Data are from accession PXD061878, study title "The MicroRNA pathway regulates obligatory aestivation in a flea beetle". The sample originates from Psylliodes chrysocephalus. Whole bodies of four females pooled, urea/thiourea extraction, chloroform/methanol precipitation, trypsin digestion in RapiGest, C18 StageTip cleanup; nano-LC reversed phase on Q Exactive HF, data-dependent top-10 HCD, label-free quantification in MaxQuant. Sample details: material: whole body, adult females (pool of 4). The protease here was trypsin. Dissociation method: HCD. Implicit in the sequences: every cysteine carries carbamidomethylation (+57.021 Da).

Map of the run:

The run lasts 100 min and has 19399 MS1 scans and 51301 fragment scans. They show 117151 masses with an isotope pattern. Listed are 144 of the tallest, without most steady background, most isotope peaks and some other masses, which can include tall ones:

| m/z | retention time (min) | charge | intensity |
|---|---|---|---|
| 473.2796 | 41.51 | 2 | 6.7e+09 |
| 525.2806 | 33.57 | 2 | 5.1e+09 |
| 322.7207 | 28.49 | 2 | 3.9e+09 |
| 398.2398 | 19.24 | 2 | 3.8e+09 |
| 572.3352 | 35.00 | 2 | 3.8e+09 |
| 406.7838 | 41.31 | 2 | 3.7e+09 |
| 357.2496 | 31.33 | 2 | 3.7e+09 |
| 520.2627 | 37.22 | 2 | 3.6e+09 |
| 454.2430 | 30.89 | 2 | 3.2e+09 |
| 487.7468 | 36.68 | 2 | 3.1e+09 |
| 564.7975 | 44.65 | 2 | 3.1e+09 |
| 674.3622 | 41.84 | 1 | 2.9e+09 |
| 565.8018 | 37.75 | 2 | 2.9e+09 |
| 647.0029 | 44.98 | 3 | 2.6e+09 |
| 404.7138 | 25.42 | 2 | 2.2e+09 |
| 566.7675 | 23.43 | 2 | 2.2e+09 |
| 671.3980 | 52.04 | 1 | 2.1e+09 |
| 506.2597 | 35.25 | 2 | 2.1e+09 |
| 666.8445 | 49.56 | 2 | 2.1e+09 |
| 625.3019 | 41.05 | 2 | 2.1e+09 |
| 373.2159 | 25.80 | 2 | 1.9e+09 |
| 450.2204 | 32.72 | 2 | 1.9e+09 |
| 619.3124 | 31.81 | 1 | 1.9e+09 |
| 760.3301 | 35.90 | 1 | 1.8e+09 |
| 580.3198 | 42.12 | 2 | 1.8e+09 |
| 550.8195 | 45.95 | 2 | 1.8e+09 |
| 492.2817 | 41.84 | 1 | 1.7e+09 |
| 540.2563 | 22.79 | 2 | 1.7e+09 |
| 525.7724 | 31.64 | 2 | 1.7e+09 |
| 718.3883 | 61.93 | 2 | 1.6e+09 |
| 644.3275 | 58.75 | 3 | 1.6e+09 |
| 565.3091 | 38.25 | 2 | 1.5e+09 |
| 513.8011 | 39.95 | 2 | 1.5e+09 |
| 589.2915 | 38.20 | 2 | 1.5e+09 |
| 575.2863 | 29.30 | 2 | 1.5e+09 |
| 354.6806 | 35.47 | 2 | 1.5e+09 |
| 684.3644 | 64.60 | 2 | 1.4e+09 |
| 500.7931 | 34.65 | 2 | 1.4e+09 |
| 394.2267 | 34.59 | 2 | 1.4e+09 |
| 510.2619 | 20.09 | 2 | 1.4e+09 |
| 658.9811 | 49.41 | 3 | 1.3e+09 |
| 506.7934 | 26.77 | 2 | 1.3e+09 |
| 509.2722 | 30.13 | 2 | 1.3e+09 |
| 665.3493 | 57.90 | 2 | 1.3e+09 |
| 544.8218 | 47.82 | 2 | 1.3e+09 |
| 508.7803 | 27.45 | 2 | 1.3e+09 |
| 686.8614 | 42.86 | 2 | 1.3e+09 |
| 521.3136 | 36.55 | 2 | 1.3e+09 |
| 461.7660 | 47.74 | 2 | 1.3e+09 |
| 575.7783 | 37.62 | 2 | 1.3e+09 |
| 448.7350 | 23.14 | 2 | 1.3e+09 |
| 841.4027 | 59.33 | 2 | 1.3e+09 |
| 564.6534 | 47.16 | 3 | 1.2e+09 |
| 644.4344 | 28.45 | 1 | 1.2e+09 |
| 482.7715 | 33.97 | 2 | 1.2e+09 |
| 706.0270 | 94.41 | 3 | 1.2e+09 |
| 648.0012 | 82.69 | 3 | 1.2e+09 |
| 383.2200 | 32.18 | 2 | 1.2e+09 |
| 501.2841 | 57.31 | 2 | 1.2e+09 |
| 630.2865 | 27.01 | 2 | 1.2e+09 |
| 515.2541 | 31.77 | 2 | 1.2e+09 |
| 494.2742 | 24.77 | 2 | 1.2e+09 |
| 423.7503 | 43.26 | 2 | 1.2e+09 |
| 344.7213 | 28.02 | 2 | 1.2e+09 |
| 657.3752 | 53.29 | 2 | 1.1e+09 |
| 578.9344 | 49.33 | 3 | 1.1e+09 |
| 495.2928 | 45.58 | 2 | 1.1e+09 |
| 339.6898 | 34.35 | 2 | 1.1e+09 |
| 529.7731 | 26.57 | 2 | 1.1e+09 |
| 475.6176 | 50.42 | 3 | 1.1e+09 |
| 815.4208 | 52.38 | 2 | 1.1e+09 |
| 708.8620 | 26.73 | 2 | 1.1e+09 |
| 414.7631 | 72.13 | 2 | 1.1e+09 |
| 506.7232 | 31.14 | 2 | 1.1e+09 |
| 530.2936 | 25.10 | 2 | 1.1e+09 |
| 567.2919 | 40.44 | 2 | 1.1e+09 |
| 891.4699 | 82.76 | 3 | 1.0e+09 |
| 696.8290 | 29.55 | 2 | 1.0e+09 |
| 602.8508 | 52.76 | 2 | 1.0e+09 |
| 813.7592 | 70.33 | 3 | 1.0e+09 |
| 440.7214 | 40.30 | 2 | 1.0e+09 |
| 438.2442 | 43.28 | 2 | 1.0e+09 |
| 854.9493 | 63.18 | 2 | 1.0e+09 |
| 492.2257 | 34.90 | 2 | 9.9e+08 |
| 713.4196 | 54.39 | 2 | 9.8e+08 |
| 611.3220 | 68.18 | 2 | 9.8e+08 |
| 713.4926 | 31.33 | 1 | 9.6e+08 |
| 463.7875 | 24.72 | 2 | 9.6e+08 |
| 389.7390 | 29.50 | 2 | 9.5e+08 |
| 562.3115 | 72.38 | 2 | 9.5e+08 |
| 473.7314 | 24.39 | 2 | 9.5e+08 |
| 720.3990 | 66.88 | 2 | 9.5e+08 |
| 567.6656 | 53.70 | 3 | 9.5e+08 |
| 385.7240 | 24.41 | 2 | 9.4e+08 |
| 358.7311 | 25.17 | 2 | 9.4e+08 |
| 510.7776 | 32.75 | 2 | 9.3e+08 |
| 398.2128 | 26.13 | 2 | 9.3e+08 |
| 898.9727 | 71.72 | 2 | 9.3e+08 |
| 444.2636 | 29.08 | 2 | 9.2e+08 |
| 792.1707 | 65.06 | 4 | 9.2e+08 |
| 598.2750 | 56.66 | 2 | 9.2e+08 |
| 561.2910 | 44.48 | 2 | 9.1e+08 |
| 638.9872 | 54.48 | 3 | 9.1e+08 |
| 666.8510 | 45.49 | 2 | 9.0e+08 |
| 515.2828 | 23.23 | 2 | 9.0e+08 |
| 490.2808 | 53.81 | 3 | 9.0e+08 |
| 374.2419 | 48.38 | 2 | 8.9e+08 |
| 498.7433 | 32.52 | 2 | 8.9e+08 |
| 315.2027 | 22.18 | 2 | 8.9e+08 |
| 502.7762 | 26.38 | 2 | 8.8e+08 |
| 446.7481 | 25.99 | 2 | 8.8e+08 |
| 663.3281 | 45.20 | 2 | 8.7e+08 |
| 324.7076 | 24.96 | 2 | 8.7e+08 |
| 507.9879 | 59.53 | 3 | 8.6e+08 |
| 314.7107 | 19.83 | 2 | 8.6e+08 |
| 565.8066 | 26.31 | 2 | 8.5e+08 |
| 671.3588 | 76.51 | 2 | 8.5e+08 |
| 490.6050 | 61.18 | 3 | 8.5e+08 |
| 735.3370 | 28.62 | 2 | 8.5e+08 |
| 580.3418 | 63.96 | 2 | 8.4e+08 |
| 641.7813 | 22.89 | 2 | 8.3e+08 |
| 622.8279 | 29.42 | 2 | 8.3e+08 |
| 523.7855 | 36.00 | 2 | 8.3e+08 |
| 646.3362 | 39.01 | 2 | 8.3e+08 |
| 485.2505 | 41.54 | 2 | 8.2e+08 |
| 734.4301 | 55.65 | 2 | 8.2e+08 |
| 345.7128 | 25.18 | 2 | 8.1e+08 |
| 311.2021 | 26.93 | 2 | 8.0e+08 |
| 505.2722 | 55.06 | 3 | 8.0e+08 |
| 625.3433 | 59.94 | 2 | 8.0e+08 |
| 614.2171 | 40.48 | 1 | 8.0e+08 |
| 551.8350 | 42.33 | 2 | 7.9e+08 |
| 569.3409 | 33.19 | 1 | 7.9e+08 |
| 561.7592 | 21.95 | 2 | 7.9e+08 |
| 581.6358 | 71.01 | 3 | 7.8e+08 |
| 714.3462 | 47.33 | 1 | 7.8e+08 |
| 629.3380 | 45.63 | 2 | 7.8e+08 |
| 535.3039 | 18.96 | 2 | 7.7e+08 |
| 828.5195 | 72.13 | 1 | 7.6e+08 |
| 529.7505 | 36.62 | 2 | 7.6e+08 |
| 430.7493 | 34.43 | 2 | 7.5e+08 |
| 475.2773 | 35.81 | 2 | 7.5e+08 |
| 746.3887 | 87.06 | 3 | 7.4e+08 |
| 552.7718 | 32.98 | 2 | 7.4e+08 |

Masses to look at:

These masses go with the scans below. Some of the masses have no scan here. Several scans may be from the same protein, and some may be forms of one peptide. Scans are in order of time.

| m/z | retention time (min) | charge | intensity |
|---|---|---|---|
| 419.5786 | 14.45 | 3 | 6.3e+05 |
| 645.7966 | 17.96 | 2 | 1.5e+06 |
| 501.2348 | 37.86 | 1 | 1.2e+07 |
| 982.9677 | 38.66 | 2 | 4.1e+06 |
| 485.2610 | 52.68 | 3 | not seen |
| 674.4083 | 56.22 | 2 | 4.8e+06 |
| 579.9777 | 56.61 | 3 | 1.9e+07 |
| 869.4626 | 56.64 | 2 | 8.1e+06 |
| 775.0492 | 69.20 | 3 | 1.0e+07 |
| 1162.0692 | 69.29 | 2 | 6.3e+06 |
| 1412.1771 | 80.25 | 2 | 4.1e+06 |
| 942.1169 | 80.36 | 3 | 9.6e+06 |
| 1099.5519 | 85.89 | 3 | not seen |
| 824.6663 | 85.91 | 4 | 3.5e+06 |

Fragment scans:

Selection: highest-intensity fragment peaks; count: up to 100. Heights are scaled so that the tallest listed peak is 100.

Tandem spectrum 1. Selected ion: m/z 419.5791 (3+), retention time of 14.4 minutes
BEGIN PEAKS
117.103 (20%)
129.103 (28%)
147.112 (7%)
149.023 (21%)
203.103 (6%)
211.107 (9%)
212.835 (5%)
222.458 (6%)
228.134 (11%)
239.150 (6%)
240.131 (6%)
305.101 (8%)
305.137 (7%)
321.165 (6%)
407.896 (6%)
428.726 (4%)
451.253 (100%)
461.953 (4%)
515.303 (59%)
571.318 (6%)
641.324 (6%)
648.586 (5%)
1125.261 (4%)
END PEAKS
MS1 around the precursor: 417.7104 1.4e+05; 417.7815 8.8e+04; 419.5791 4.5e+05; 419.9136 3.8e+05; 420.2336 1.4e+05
Likeliest peptide: no reliable match

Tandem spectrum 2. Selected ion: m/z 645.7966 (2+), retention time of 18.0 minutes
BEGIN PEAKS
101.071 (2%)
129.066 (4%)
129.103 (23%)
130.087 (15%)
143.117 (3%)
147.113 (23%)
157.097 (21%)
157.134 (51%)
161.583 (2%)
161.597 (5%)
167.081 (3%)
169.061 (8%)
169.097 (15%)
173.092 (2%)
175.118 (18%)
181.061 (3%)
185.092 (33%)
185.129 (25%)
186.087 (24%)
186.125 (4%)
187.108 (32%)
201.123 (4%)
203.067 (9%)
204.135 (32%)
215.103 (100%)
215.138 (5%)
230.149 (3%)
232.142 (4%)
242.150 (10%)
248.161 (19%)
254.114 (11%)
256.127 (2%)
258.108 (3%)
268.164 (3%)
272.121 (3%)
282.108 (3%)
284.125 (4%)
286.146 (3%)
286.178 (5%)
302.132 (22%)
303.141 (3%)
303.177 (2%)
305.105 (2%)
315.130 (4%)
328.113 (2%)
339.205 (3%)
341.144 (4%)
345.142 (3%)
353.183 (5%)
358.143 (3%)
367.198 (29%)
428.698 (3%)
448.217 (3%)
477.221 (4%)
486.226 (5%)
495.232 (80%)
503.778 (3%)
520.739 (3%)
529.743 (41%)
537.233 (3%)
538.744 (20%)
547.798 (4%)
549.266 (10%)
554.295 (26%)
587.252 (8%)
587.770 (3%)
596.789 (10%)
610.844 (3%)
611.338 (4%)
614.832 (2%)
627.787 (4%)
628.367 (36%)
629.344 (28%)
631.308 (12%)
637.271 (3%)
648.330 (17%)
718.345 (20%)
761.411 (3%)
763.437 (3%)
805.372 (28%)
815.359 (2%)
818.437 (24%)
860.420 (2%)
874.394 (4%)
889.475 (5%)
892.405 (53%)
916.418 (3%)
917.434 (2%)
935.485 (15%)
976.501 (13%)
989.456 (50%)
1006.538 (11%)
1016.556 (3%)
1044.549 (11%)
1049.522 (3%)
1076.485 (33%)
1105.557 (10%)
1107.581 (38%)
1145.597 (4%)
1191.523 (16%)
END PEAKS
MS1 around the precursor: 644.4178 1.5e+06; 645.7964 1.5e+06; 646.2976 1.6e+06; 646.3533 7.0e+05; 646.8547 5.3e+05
Likeliest peptide: VDSPSSSTYYGK - confident, 99%
Source protein: Uncharacterized protein (PSYICH_LOCUS3268, A0A9P0CLK8)
Fragment assignments:
y1-H2O	129.103
y1-NH3	130.087
y1	147.113
internal SP-CO	157.097
internal SP-H2O	167.081
internal SP	185.092
y2-H2O	186.125
a2	187.108
internal DS	203.067
y2	204.135
b2	215.103
b3-H2O	284.125
b3	302.132
y3	367.198
y9++	495.232
y10-H2O++	529.743
y10++	538.744
y11-H2O++	587.252
y5	631.308
y6	718.345
y7	805.372
y8-H2O	874.394
y8	892.405
y9	989.456
y10	1076.485
y11	1191.523
Probable co-eluting peptide: GQESAGIVTSEGR (2+, m/z 645.82): y1 175.118, b2 186.087, y2 232.142, b3 315.130, y4 448.217, y5 549.266, y6 648.330, y7 761.411, y8 818.437, y9 889.475, y10 976.501

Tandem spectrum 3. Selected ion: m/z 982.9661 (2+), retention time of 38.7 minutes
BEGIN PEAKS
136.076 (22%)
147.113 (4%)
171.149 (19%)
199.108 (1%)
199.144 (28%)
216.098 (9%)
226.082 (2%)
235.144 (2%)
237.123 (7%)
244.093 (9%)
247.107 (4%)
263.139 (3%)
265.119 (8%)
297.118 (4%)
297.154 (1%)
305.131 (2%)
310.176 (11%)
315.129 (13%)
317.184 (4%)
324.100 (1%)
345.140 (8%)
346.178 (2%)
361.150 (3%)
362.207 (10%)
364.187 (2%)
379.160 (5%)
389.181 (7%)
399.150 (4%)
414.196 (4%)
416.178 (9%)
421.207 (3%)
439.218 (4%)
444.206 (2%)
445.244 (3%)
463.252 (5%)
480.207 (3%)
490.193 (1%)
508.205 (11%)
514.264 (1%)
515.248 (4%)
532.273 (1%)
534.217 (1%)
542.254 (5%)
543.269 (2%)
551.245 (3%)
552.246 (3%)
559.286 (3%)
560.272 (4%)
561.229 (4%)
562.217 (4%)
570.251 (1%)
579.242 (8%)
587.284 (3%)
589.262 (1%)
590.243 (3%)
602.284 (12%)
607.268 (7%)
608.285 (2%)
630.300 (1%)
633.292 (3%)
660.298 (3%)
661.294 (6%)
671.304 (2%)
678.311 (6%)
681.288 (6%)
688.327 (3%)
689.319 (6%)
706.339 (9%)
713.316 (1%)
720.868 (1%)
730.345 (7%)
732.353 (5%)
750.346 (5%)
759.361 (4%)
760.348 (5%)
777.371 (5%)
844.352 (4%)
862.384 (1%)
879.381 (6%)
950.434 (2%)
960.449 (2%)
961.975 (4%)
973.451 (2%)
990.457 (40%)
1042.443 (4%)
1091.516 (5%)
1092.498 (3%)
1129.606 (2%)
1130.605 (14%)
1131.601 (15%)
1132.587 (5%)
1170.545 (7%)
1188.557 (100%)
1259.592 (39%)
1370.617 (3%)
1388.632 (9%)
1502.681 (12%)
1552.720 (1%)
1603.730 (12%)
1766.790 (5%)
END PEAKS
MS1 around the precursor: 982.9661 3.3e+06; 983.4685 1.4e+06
Likeliest peptide: VVYTNEAPTPYQYEYK - confident, 99%
Source protein: Uncharacterized protein (PSYICH_LOCUS3268, A0A9P0CLK8)
Fragment assignments:
immonium Y	136.076
y1	147.113
a2	171.149
internal PT	199.108
b2	199.144
internal TN	216.098
internal NE-H2O	226.082
internal VY-CO	235.144
internal YT-CO	237.123
internal NE	244.093
internal YT-H2O	247.107
internal VY	263.139
internal YT	265.119
internal NEA-H2O	297.118
y2	310.176
internal NEA	315.129
internal TNE	345.140
internal VYT-H2O	346.178
internal YTN-H2O	361.150
b3	362.207
internal VYT	364.187
internal YTN	379.160
internal PYQ	389.181
internal TNEA	416.178
y3-H2O	421.207
y3	439.218
b4-H2O	445.244
b4	463.252
internal YTNE	508.205
internal PYQY	552.246
b5-H2O	559.286
b5-NH3	560.272
internal PTPYQ	587.284
y4	602.284
y10++	630.300
internal PYQYE	681.288
b6-H2O	688.327
b6-NH3	689.319
b6	706.339
y5-NH3	713.316
y5	730.345
internal PTPYQY	750.346
b7-H2O	759.361
b7-NH3	760.348
b7	777.371
internal PYQYEY	844.352
y7	990.457
y9-H2O	1170.545
y9	1188.557
y10	1259.592
y11-H2O	1370.617
y11	1388.632
y12	1502.681
y13	1603.730
y14	1766.790

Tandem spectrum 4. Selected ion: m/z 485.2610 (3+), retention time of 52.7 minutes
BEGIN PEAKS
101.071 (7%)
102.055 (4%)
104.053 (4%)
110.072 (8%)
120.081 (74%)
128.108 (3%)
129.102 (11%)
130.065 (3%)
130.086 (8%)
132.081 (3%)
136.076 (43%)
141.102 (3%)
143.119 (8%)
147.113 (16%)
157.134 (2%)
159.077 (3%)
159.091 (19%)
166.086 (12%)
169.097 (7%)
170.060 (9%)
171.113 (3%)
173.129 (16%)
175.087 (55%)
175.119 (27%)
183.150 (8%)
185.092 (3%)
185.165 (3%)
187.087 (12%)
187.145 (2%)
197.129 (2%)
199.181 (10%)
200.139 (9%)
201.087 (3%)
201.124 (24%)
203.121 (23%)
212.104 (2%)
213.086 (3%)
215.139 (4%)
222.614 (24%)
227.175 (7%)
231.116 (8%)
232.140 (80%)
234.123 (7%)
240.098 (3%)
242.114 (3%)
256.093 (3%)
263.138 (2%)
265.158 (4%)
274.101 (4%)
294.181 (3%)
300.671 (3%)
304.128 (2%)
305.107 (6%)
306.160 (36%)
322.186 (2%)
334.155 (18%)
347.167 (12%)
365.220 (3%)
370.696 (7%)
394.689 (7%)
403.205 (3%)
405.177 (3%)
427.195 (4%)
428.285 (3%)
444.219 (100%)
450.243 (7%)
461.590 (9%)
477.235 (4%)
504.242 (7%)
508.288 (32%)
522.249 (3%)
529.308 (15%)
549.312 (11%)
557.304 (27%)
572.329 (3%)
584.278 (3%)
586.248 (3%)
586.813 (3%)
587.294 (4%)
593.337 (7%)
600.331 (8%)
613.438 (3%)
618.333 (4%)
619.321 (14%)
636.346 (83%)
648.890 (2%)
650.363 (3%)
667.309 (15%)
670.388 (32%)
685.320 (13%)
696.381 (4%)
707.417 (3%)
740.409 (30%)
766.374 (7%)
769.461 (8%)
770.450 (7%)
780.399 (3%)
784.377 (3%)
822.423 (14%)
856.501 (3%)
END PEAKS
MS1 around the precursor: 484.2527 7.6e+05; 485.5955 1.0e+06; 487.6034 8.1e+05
Likeliest peptide: VTGTYYVLLPDGR - confident, 99%
Source protein: Uncharacterized protein (PSYICH_LOCUS3268, A0A9P0CLK8)
Fragment assignments:
immonium Y	136.076
a2	173.129
y1	175.119
b2	201.124
y4++	222.614
y2	232.140
y3	347.167
y4-NH3	427.195
y4	444.219
b5-H2O	504.242
y5	557.304
b6-H2O	667.309
y6	670.388
b6	685.320
b7-H2O	766.374
y7	769.461

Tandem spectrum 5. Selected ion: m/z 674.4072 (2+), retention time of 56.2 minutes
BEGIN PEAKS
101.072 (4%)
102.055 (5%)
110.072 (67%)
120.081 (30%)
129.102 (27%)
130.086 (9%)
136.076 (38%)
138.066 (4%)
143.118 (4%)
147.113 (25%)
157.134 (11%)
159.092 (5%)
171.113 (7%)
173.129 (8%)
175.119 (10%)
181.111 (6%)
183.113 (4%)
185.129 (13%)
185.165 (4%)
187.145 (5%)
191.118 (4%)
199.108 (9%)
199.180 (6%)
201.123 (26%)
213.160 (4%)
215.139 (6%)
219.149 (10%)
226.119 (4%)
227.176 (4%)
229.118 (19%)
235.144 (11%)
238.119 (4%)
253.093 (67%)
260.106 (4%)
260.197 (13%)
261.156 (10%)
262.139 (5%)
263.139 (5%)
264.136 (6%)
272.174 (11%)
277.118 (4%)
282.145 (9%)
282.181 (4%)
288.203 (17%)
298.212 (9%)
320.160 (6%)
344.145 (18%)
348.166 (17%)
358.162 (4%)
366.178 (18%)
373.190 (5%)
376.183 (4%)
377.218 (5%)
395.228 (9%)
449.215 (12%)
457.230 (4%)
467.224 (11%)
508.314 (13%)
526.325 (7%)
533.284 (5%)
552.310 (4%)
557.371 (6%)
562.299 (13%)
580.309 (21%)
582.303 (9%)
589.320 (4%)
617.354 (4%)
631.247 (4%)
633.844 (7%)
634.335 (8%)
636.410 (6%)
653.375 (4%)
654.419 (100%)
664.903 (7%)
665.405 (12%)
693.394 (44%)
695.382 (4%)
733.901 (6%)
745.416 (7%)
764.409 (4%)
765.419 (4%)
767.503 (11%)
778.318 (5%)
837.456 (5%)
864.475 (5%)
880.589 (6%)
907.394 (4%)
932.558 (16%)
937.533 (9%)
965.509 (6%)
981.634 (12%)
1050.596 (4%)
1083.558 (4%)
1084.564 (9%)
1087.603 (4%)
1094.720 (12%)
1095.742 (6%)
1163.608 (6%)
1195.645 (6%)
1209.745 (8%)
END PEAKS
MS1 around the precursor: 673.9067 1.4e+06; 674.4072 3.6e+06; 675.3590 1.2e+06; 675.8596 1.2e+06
Likeliest peptide: HDLTLIPPSLLK selected as M+1 - confident, 99%
Source protein: Epoxide hydrolase (PSYICH_LOCUS5560, A0A9P0GB51)
Fragment assignments:
immonium H	110.072
y1-H2O	129.102
y1-NH3	130.086
y1	147.113
internal SL-CO	173.129
internal SL-H2O	183.113
internal LT-CO	187.145
internal LI-CO	199.180
internal SL	201.123
internal LT	215.139
internal LI	227.176
internal DL	229.118
b2	253.093
y2	260.197
internal PPS-H2O	264.136
internal PPS	282.145
b3-H2O	348.166
b3	366.178
internal IPPS	395.228
b4-H2O	449.215
b4	467.224
internal PPSLL	508.314
y5	557.371
b5-H2O	562.299
b5	580.309
y6-H2O	636.410
y6	654.419
precursor-H2O++	664.903
precursor-H2O++ isotope	665.405
b6	693.394
y7	767.503
y8	880.589
y9	981.634
y10	1094.720
y11	1209.745

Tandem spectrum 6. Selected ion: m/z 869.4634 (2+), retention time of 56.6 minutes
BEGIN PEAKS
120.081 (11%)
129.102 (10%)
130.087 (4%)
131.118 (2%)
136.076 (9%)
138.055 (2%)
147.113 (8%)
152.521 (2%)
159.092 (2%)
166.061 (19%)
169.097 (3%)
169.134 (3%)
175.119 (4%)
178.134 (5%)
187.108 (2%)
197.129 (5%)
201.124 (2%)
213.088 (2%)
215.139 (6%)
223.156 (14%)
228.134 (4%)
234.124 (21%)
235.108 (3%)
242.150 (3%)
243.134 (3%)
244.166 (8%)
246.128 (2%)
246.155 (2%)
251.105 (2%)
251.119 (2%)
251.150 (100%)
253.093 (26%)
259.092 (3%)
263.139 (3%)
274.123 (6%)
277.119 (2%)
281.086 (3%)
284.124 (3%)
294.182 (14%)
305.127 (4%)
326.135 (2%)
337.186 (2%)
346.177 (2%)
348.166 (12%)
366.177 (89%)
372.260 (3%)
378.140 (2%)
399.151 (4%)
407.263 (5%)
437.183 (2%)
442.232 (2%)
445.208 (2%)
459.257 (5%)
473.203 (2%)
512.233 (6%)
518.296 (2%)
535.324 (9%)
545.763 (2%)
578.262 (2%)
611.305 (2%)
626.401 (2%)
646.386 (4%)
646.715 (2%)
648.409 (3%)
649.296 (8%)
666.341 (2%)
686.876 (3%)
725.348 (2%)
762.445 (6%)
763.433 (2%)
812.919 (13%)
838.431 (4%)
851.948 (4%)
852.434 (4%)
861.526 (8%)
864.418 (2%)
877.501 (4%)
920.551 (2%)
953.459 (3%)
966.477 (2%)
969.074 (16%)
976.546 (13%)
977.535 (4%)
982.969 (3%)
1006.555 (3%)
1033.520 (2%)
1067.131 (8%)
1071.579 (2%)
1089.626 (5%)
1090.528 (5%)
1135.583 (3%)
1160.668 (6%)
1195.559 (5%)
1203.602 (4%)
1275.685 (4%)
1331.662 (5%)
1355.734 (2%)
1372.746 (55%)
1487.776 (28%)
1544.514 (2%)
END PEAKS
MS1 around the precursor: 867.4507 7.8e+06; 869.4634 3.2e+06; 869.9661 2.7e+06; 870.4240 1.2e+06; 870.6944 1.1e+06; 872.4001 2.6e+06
Likeliest peptide: LHDPDAIDVNIQIFK - confident, 99%
Source protein: RING-type E3 ubiquitin transferase (PSYICH_LOCUS4049, A0A9P0GAD8)
Fragment assignments:
immonium F	120.081
y1-H2O	129.102
y1-NH3	130.087
y1	147.113
internal DP	213.088
a2	223.156
internal NI	228.134
internal IQ	242.150
b2	251.150
internal HD	253.093
internal PDA	284.124
y2	294.182
b3-H2O	348.166
b3	366.177
internal DPDA	399.151
y3	407.263
internal IDVN	442.232
internal PDAID	512.233
y4-NH3	518.296
y4	535.324
b10++	545.763
b5	578.262
internal PDAIDV	611.305
y5	648.409
b6	649.296
b12++	666.341
y12++	686.876
y6	762.445
y14++	812.919
y7	861.526
y8	976.546
y9	1089.626
b10	1090.528
y10	1160.668
b11	1203.602
y11	1275.685
b12	1331.662
y12-NH3	1355.734
y12	1372.746
y13	1487.776

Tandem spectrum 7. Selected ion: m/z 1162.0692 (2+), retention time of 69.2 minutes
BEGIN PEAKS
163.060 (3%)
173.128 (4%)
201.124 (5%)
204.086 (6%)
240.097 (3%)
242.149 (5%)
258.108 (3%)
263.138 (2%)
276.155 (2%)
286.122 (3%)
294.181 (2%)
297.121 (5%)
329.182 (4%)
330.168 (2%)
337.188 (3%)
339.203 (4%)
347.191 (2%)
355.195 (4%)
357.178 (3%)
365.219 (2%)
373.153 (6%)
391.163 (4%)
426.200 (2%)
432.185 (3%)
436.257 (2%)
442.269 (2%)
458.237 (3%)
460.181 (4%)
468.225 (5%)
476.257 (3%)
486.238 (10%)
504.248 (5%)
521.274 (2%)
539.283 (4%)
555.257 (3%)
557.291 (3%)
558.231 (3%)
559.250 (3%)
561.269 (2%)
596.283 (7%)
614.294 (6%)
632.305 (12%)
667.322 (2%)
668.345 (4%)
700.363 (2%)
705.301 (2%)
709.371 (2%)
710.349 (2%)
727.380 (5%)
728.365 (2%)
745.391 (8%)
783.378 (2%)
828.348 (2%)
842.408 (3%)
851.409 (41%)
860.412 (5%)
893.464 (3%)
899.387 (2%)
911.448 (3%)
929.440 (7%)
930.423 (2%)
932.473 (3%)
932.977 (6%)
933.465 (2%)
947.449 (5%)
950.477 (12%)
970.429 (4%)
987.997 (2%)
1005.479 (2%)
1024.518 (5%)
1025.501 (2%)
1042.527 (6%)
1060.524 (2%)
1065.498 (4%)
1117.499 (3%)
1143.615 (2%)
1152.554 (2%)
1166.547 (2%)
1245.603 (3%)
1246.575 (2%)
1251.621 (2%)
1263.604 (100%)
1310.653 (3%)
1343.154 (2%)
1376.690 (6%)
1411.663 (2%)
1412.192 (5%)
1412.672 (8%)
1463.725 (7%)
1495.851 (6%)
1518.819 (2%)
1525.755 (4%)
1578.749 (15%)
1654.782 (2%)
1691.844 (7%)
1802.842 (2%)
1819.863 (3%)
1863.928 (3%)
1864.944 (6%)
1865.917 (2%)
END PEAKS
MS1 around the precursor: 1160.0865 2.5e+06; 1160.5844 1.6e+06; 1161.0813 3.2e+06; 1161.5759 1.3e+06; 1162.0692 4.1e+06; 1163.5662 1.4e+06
Likeliest peptide: ATMSLQIDSIPTDVPSACAAFK - confident, 99%
Source protein: Epoxide hydrolase (PSYICH_LOCUS5560, A0A9P0GB51)
Fragment assignments:
internal SL-CO	173.128
internal SL	201.124
internal LQ	242.149
b3-H2O	286.122
y2	294.181
internal SLQ	329.182
internal VPSA	355.195
internal QID	357.178
y3	365.219
b4-H2O	373.153
b4	391.163
y4	436.257
internal SLQI	442.269
a5	476.257
b5-H2O	486.238
b5	504.248
internal PSACAA	558.231
y5	596.283
b6-H2O	614.294
b6	632.305
y6	667.322
b7-H2O	727.380
b7-NH3	728.365
b7	745.391
b8-H2O	842.408
y8	851.409
b8	860.412
b9-H2O	929.440
b9-NH3	930.423
y9-H2O	932.473
y9-NH3	933.465
b9	947.449
y9	950.477
b10-H2O	1042.527
b10	1060.524
y10	1065.498
y11	1166.547
y12-H2O	1245.603
y12-NH3	1246.575
y12	1263.604
y13	1376.690
y14	1463.725
y15	1578.749
y16	1691.844
y17-NH3	1802.842
y17	1819.863

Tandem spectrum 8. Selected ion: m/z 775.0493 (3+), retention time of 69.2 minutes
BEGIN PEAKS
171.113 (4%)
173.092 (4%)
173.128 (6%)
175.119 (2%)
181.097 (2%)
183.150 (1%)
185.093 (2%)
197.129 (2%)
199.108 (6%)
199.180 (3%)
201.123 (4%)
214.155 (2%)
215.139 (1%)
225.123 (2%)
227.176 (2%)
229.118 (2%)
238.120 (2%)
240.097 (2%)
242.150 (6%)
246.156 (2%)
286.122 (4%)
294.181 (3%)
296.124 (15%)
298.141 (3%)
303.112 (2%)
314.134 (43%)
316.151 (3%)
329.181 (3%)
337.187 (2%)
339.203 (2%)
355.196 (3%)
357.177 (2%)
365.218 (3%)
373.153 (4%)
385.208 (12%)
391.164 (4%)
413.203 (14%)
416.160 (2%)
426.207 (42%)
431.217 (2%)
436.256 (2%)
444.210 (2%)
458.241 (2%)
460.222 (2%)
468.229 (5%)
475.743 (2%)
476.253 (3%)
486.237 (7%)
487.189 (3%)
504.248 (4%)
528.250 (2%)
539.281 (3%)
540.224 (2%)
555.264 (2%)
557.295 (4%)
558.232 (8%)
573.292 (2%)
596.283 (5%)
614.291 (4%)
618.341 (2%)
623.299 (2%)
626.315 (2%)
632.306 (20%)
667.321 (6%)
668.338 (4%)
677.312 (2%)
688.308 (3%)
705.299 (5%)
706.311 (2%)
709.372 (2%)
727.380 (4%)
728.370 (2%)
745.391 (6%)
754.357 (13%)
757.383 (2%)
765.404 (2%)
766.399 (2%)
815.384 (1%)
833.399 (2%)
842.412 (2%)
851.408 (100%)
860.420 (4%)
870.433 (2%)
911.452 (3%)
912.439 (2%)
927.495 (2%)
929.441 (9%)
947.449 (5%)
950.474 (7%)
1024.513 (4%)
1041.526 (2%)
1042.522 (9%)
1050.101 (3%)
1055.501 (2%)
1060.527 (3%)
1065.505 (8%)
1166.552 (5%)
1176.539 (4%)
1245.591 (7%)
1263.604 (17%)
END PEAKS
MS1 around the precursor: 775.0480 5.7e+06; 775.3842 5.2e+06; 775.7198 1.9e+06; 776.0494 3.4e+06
Same neutral mass as scan 7, at another charge and at about the same time. The peaks in common include that scan's y4, y5, y6, y8, y9, y10, y11 and y12.
Likeliest peptide: ATMSLQIDSIPTDVPSACAAFK - confident, 99%
Source protein: Epoxide hydrolase (PSYICH_LOCUS5560, A0A9P0GB51)
Fragment assignments:
internal PT-CO	171.113
b2	173.092
internal SL-CO	173.128
internal PT-H2O	181.097
internal PS	185.093
internal VP	197.129
internal PT	199.108
internal SL	201.123
internal LQ-CO	214.155
internal ID	229.118
internal LQ	242.150
b3-H2O	286.122
y2	294.181
internal PTD-H2O	296.124
internal IDS-H2O	298.141
internal ACA	303.112
internal PTD	314.134
internal IDS	316.151
internal SLQ	329.181
internal VPSA	355.196
internal QID	357.177
y3	365.218
b4-H2O	373.153
b4	391.164
internal DSIP	413.203
internal PSAC	416.160
y8++	426.207
y4	436.256
internal QIDS	444.210
internal MSLQ	460.222
y9++	475.743
a5	476.253
b5-H2O	486.237
b5	504.248
internal PSACAA	558.232
y5	596.283
b6-H2O	614.291
y12-H2O++	623.299
b6	632.306
y6	667.321
b7-H2O	727.380
b7-NH3	728.370
b7	745.391
y7	754.357
y8-H2O	833.399
b8-H2O	842.412
y8	851.408
b8	860.420
b9-H2O	929.441
b9	947.449
y9	950.474
b10-H2O	1042.522
b10	1060.527
y10	1065.505
y11	1166.552
y12-H2O	1245.591
y12	1263.604

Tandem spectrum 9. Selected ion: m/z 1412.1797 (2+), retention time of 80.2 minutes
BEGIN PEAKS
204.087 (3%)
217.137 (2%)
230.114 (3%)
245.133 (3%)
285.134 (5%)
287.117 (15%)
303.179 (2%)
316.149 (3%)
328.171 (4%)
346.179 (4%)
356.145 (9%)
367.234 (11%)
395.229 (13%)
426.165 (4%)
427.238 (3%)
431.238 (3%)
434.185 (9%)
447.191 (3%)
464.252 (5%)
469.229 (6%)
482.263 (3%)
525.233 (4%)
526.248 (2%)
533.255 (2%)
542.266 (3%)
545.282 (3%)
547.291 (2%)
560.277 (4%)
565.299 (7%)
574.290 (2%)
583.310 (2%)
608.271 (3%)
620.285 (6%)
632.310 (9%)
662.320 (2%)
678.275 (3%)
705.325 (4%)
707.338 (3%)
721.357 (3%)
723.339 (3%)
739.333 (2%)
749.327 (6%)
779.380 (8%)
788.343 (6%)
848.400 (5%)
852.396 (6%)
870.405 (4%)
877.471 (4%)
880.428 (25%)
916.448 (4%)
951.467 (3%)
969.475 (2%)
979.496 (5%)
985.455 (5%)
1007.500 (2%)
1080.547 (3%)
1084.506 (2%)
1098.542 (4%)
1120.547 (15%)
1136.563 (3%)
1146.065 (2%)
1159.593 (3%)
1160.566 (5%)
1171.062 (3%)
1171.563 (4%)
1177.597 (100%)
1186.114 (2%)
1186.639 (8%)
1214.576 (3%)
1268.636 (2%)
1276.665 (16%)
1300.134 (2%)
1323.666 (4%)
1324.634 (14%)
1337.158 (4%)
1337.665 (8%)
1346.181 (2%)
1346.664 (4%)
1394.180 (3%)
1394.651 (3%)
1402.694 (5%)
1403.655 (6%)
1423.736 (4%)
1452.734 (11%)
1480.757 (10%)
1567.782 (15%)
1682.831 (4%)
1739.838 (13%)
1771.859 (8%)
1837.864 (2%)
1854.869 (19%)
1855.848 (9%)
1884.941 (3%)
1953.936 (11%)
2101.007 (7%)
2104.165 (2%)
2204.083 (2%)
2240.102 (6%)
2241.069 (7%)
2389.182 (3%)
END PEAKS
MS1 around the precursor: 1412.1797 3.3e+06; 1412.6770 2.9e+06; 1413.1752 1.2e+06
Likeliest peptide: LMTVDYFVDGDSGFVPTVTFSNQQR - fairly confident, 90%
Source protein: Uncharacterized protein (PSYICH_LOCUS3268, A0A9P0CLK8)
Fragment assignments:
a2	217.137
b2	245.133
y2	303.179
internal TVD	316.149
b3-H2O	328.171
b3	346.179
internal DYF	426.165
b4-H2O	427.238
y3	431.238
internal MTVD	447.191
internal VDYF	525.233
b5-H2O	542.266
y4	545.282
b5	560.277
y5	632.310
b6-H2O	705.325
b6	723.339
y6	779.380
b7-H2O	852.396
b7	870.405
y7	880.428
b8-H2O	951.467
b8	969.475
y8	979.496
y9	1080.547
b9	1084.506
y10-H2O	1159.593
y10-NH3	1160.566
y10	1177.597
y11	1276.665
precursor-NH3++	1403.655
y12	1423.736
y13	1480.757
y14	1567.782
y15	1682.831
y16	1739.838
y17	1854.869
y18	1953.936
y19	2101.007

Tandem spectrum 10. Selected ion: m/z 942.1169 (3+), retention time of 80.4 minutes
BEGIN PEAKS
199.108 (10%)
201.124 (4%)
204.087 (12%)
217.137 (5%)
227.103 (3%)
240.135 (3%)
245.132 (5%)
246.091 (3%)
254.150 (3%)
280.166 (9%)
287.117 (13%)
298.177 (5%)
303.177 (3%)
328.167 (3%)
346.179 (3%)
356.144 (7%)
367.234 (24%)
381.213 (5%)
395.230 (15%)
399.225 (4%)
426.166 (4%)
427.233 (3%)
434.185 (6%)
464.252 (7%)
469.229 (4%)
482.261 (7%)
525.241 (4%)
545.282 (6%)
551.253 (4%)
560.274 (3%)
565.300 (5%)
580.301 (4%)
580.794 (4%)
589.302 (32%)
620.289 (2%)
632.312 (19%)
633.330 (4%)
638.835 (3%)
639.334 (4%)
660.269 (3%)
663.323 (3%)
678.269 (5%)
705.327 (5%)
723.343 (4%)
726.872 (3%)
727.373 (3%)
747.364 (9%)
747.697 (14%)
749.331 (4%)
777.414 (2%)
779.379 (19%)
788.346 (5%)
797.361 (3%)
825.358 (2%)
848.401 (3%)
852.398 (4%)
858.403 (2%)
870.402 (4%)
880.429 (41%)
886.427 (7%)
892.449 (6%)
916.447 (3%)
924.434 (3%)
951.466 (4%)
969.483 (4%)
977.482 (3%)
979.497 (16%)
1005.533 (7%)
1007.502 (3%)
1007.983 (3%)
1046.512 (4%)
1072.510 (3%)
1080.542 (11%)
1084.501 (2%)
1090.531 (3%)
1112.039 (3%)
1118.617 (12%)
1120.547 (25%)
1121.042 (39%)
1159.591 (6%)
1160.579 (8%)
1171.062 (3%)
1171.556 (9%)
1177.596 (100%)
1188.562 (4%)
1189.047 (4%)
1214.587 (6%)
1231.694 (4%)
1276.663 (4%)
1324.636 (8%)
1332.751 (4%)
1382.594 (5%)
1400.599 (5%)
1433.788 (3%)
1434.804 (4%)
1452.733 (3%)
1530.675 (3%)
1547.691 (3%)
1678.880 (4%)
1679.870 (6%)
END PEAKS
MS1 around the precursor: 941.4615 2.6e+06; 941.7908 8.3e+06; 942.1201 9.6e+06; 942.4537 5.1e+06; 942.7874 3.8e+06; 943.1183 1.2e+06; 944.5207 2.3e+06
Likeliest peptide: LMTVDYFVDGDSGFVPTVTFSNQQR selected as M+1 - confident, 99%
Source protein: Uncharacterized protein (PSYICH_LOCUS3268, A0A9P0CLK8)
Fragment assignments:
internal PT	199.108
internal TV	201.124
a2	217.137
b2	245.132
internal VPT-H2O	280.166
internal VPT	298.177
y2	303.177
b3-H2O	328.167
b3	346.179
internal PTVT	399.225
internal DYF	426.166
b4-H2O	427.233
y4	545.282
b5	560.274
y10-H2O++	580.301
y10-NH3++	580.794
y10++	589.302
y5	632.312
y11++	638.835
y11++ isotope	639.334
b6-H2O	705.327
b6	723.343
y6	779.379
b7-H2O	852.398
b7	870.402
y7	880.429
b8-H2O	951.466
b8	969.483
y8	979.497
y9	1080.542
b9	1084.501
y10-H2O	1159.591
y10-NH3	1160.579
y10	1177.596
y11	1276.663
b13-H2O	1382.594
b13	1400.599

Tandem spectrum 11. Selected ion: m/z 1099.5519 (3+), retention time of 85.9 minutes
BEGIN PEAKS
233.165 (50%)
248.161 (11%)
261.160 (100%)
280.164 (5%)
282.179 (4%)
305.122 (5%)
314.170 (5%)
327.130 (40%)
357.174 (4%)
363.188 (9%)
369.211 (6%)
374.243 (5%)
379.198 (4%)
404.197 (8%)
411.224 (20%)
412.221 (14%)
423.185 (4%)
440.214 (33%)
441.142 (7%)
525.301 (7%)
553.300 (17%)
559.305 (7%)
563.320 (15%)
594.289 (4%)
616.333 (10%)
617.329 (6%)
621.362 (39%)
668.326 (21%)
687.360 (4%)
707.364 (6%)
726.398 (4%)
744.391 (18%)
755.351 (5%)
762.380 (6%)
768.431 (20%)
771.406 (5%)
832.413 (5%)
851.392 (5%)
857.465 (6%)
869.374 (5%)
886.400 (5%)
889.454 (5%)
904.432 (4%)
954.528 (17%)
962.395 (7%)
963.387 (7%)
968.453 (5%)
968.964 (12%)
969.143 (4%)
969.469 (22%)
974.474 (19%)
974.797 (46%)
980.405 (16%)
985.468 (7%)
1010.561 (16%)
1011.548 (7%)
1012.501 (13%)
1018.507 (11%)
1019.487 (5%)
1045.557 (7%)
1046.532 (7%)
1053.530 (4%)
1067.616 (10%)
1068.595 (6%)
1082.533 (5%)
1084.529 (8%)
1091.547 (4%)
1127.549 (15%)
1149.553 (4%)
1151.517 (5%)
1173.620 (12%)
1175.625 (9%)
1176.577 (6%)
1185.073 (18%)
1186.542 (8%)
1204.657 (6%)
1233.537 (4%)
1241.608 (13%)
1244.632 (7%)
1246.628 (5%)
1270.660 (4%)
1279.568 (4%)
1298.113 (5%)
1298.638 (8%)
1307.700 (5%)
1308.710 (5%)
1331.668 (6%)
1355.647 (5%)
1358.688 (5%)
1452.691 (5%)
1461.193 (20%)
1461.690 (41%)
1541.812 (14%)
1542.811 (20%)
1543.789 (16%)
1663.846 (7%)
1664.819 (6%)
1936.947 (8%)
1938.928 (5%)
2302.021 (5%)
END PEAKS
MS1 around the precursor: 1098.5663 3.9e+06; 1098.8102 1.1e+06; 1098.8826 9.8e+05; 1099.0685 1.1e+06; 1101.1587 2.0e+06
Likeliest peptide: LFIPNDLLDSMVCLNCNAHLSVFPIYTK selected as M+2 - fairly confident, 90%; or LFIPN[+0.9840]DLLDSMVCLNCNAHLSVFPIYTK selected as M+1 - doubtful, 10%
Source protein: RING-type E3 ubiquitin transferase (PSYICH_LOCUS4049, A0A9P0GAD8)
Fragment assignments (best match):
a2	233.165
y2	248.161
b2	261.160
internal PND	327.130
b3	374.243
y3	411.224
internal IPND	440.214
y9-H2O++	525.301
internal PNDLL	553.300
y5	621.362
internal PNDLLD	668.326
y6	768.431
y14++	832.413
y8	954.528
y16++	968.964
y16++ isotope	969.469
y25+++	974.474
y17++	1018.507
y9	1067.616
y19++	1127.549
y20++	1185.073
y10	1204.657
y21++	1241.608
y23++	1355.647
b12	1358.688
y25-NH3++	1452.691
y25++	1461.193
y25++ isotope	1461.690
y14	1663.846
y16	1936.947

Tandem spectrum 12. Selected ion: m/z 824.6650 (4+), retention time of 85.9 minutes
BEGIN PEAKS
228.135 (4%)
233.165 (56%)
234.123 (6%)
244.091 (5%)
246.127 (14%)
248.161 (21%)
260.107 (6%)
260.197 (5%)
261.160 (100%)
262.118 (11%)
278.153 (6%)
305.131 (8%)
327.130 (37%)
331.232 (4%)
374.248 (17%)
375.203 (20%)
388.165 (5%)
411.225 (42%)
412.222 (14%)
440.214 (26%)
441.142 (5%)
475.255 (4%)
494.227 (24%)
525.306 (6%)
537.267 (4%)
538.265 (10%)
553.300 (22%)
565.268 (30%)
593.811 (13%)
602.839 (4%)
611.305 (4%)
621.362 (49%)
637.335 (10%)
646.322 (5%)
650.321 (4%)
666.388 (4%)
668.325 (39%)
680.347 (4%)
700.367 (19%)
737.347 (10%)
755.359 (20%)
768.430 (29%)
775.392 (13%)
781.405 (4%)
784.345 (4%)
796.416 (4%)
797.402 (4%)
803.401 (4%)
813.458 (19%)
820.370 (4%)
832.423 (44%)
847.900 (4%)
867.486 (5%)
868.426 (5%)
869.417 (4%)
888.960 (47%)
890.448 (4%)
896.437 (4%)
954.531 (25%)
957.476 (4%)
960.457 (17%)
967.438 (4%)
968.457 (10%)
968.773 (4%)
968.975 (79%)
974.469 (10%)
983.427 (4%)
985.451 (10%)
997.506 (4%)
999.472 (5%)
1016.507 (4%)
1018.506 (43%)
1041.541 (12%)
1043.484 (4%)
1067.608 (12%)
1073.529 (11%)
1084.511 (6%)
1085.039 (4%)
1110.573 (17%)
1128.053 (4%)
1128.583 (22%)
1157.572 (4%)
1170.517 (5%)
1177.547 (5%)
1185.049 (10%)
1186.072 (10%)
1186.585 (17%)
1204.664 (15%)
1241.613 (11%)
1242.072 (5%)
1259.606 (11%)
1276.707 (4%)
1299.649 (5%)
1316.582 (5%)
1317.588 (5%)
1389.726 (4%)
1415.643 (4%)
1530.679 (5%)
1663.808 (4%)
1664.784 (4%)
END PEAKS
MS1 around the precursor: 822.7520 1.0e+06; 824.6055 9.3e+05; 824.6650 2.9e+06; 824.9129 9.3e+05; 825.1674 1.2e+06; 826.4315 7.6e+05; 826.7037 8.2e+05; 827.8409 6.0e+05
Likeliest peptide: LFIPNDLLDSMVCLNCNAHLSVFPIYTK selected as M+1 - confident, 99%
Source protein: RING-type E3 ubiquitin transferase (PSYICH_LOCUS4049, A0A9P0GAD8)
Fragment assignments:
internal LN	228.135
a2	233.165
y2	248.161
internal VC	260.107
b2	261.160
internal PND	327.130
b3	374.248
internal CLN	388.165
y3	411.225
internal IPND	440.214
internal PIYT	475.255
y9-H2O++	525.306
internal PNDLL	553.300
y10++	602.839
y5	621.362
y16+++	646.322
internal PNDLLD	668.325
b6	700.367
y6	768.430
y13++	775.392
b7-NH3	796.416
b7	813.458
y14++	832.423
y7	867.486
y15++	888.960
y8	954.531
y16-NH3++	960.457
y16++	968.975
y25+++	974.469
y17++	1018.506
b9	1041.541
y9	1067.608
b10-H2O	1110.573
b10	1128.583
y20++	1185.049
y10	1204.664
y21++	1241.613
y12	1389.726
y14	1663.808

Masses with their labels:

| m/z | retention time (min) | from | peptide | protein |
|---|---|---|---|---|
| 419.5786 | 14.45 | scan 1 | no label | - |
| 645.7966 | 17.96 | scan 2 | VDSPSSSTYYGK | Uncharacterized protein (A0A9P0CLK8) |
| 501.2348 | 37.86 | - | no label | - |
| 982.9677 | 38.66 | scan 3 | VVYTNEAPTPYQYEYK | Uncharacterized protein (A0A9P0CLK8) |
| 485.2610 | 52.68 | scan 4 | VTGTYYVLLPDGR | Uncharacterized protein (A0A9P0CLK8) |
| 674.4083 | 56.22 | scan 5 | HDLTLIPPSLLK selected as M+1 | Epoxide hydrolase (A0A9P0GB51) |
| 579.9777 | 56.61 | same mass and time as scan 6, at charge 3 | LHDPDAIDVNIQIFK | RING-type E3 ubiquitin transferase (A0A9P0GAD8) |
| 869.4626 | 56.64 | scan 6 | LHDPDAIDVNIQIFK | RING-type E3 ubiquitin transferase (A0A9P0GAD8) |
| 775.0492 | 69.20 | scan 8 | ATMSLQIDSIPTDVPSACAAFK | Epoxide hydrolase (A0A9P0GB51) |
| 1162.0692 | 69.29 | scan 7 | ATMSLQIDSIPTDVPSACAAFK | Epoxide hydrolase (A0A9P0GB51) |
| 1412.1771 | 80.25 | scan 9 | LMTVDYFVDGDSGFVPTVTFSNQQR | Uncharacterized protein (A0A9P0CLK8) |
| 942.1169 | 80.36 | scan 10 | LMTVDYFVDGDSGFVPTVTFSNQQR selected as M+1 | Uncharacterized protein (A0A9P0CLK8) |
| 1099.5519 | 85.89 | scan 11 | LFIPNDLLDSMVCLNCNAHLSVFPIYTK selected as M+2 | RING-type E3 ubiquitin transferase (A0A9P0GAD8) |
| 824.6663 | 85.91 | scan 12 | LFIPNDLLDSMVCLNCNAHLSVFPIYTK selected as M+1 | RING-type E3 ubiquitin transferase (A0A9P0GAD8) |

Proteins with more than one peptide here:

- Scans 2, 3, 4, 9 and 10: 4 peptides of Uncharacterized protein (PSYICH_LOCUS3268, A0A9P0CLK8). These scans cover residues 106-133 and 143-180 of its 182 residues.
- Scans 5, 7 and 8: 2 peptides of Epoxide hydrolase (PSYICH_LOCUS5560, A0A9P0GB51). These scans cover residues 380-413 of its 463 residues.
- Scans 6, 11 and 12: 2 peptides of RING-type E3 ubiquitin transferase (PSYICH_LOCUS4049, A0A9P0GAD8). These scans cover residues 5-32 and 225-239 of its 519 residues.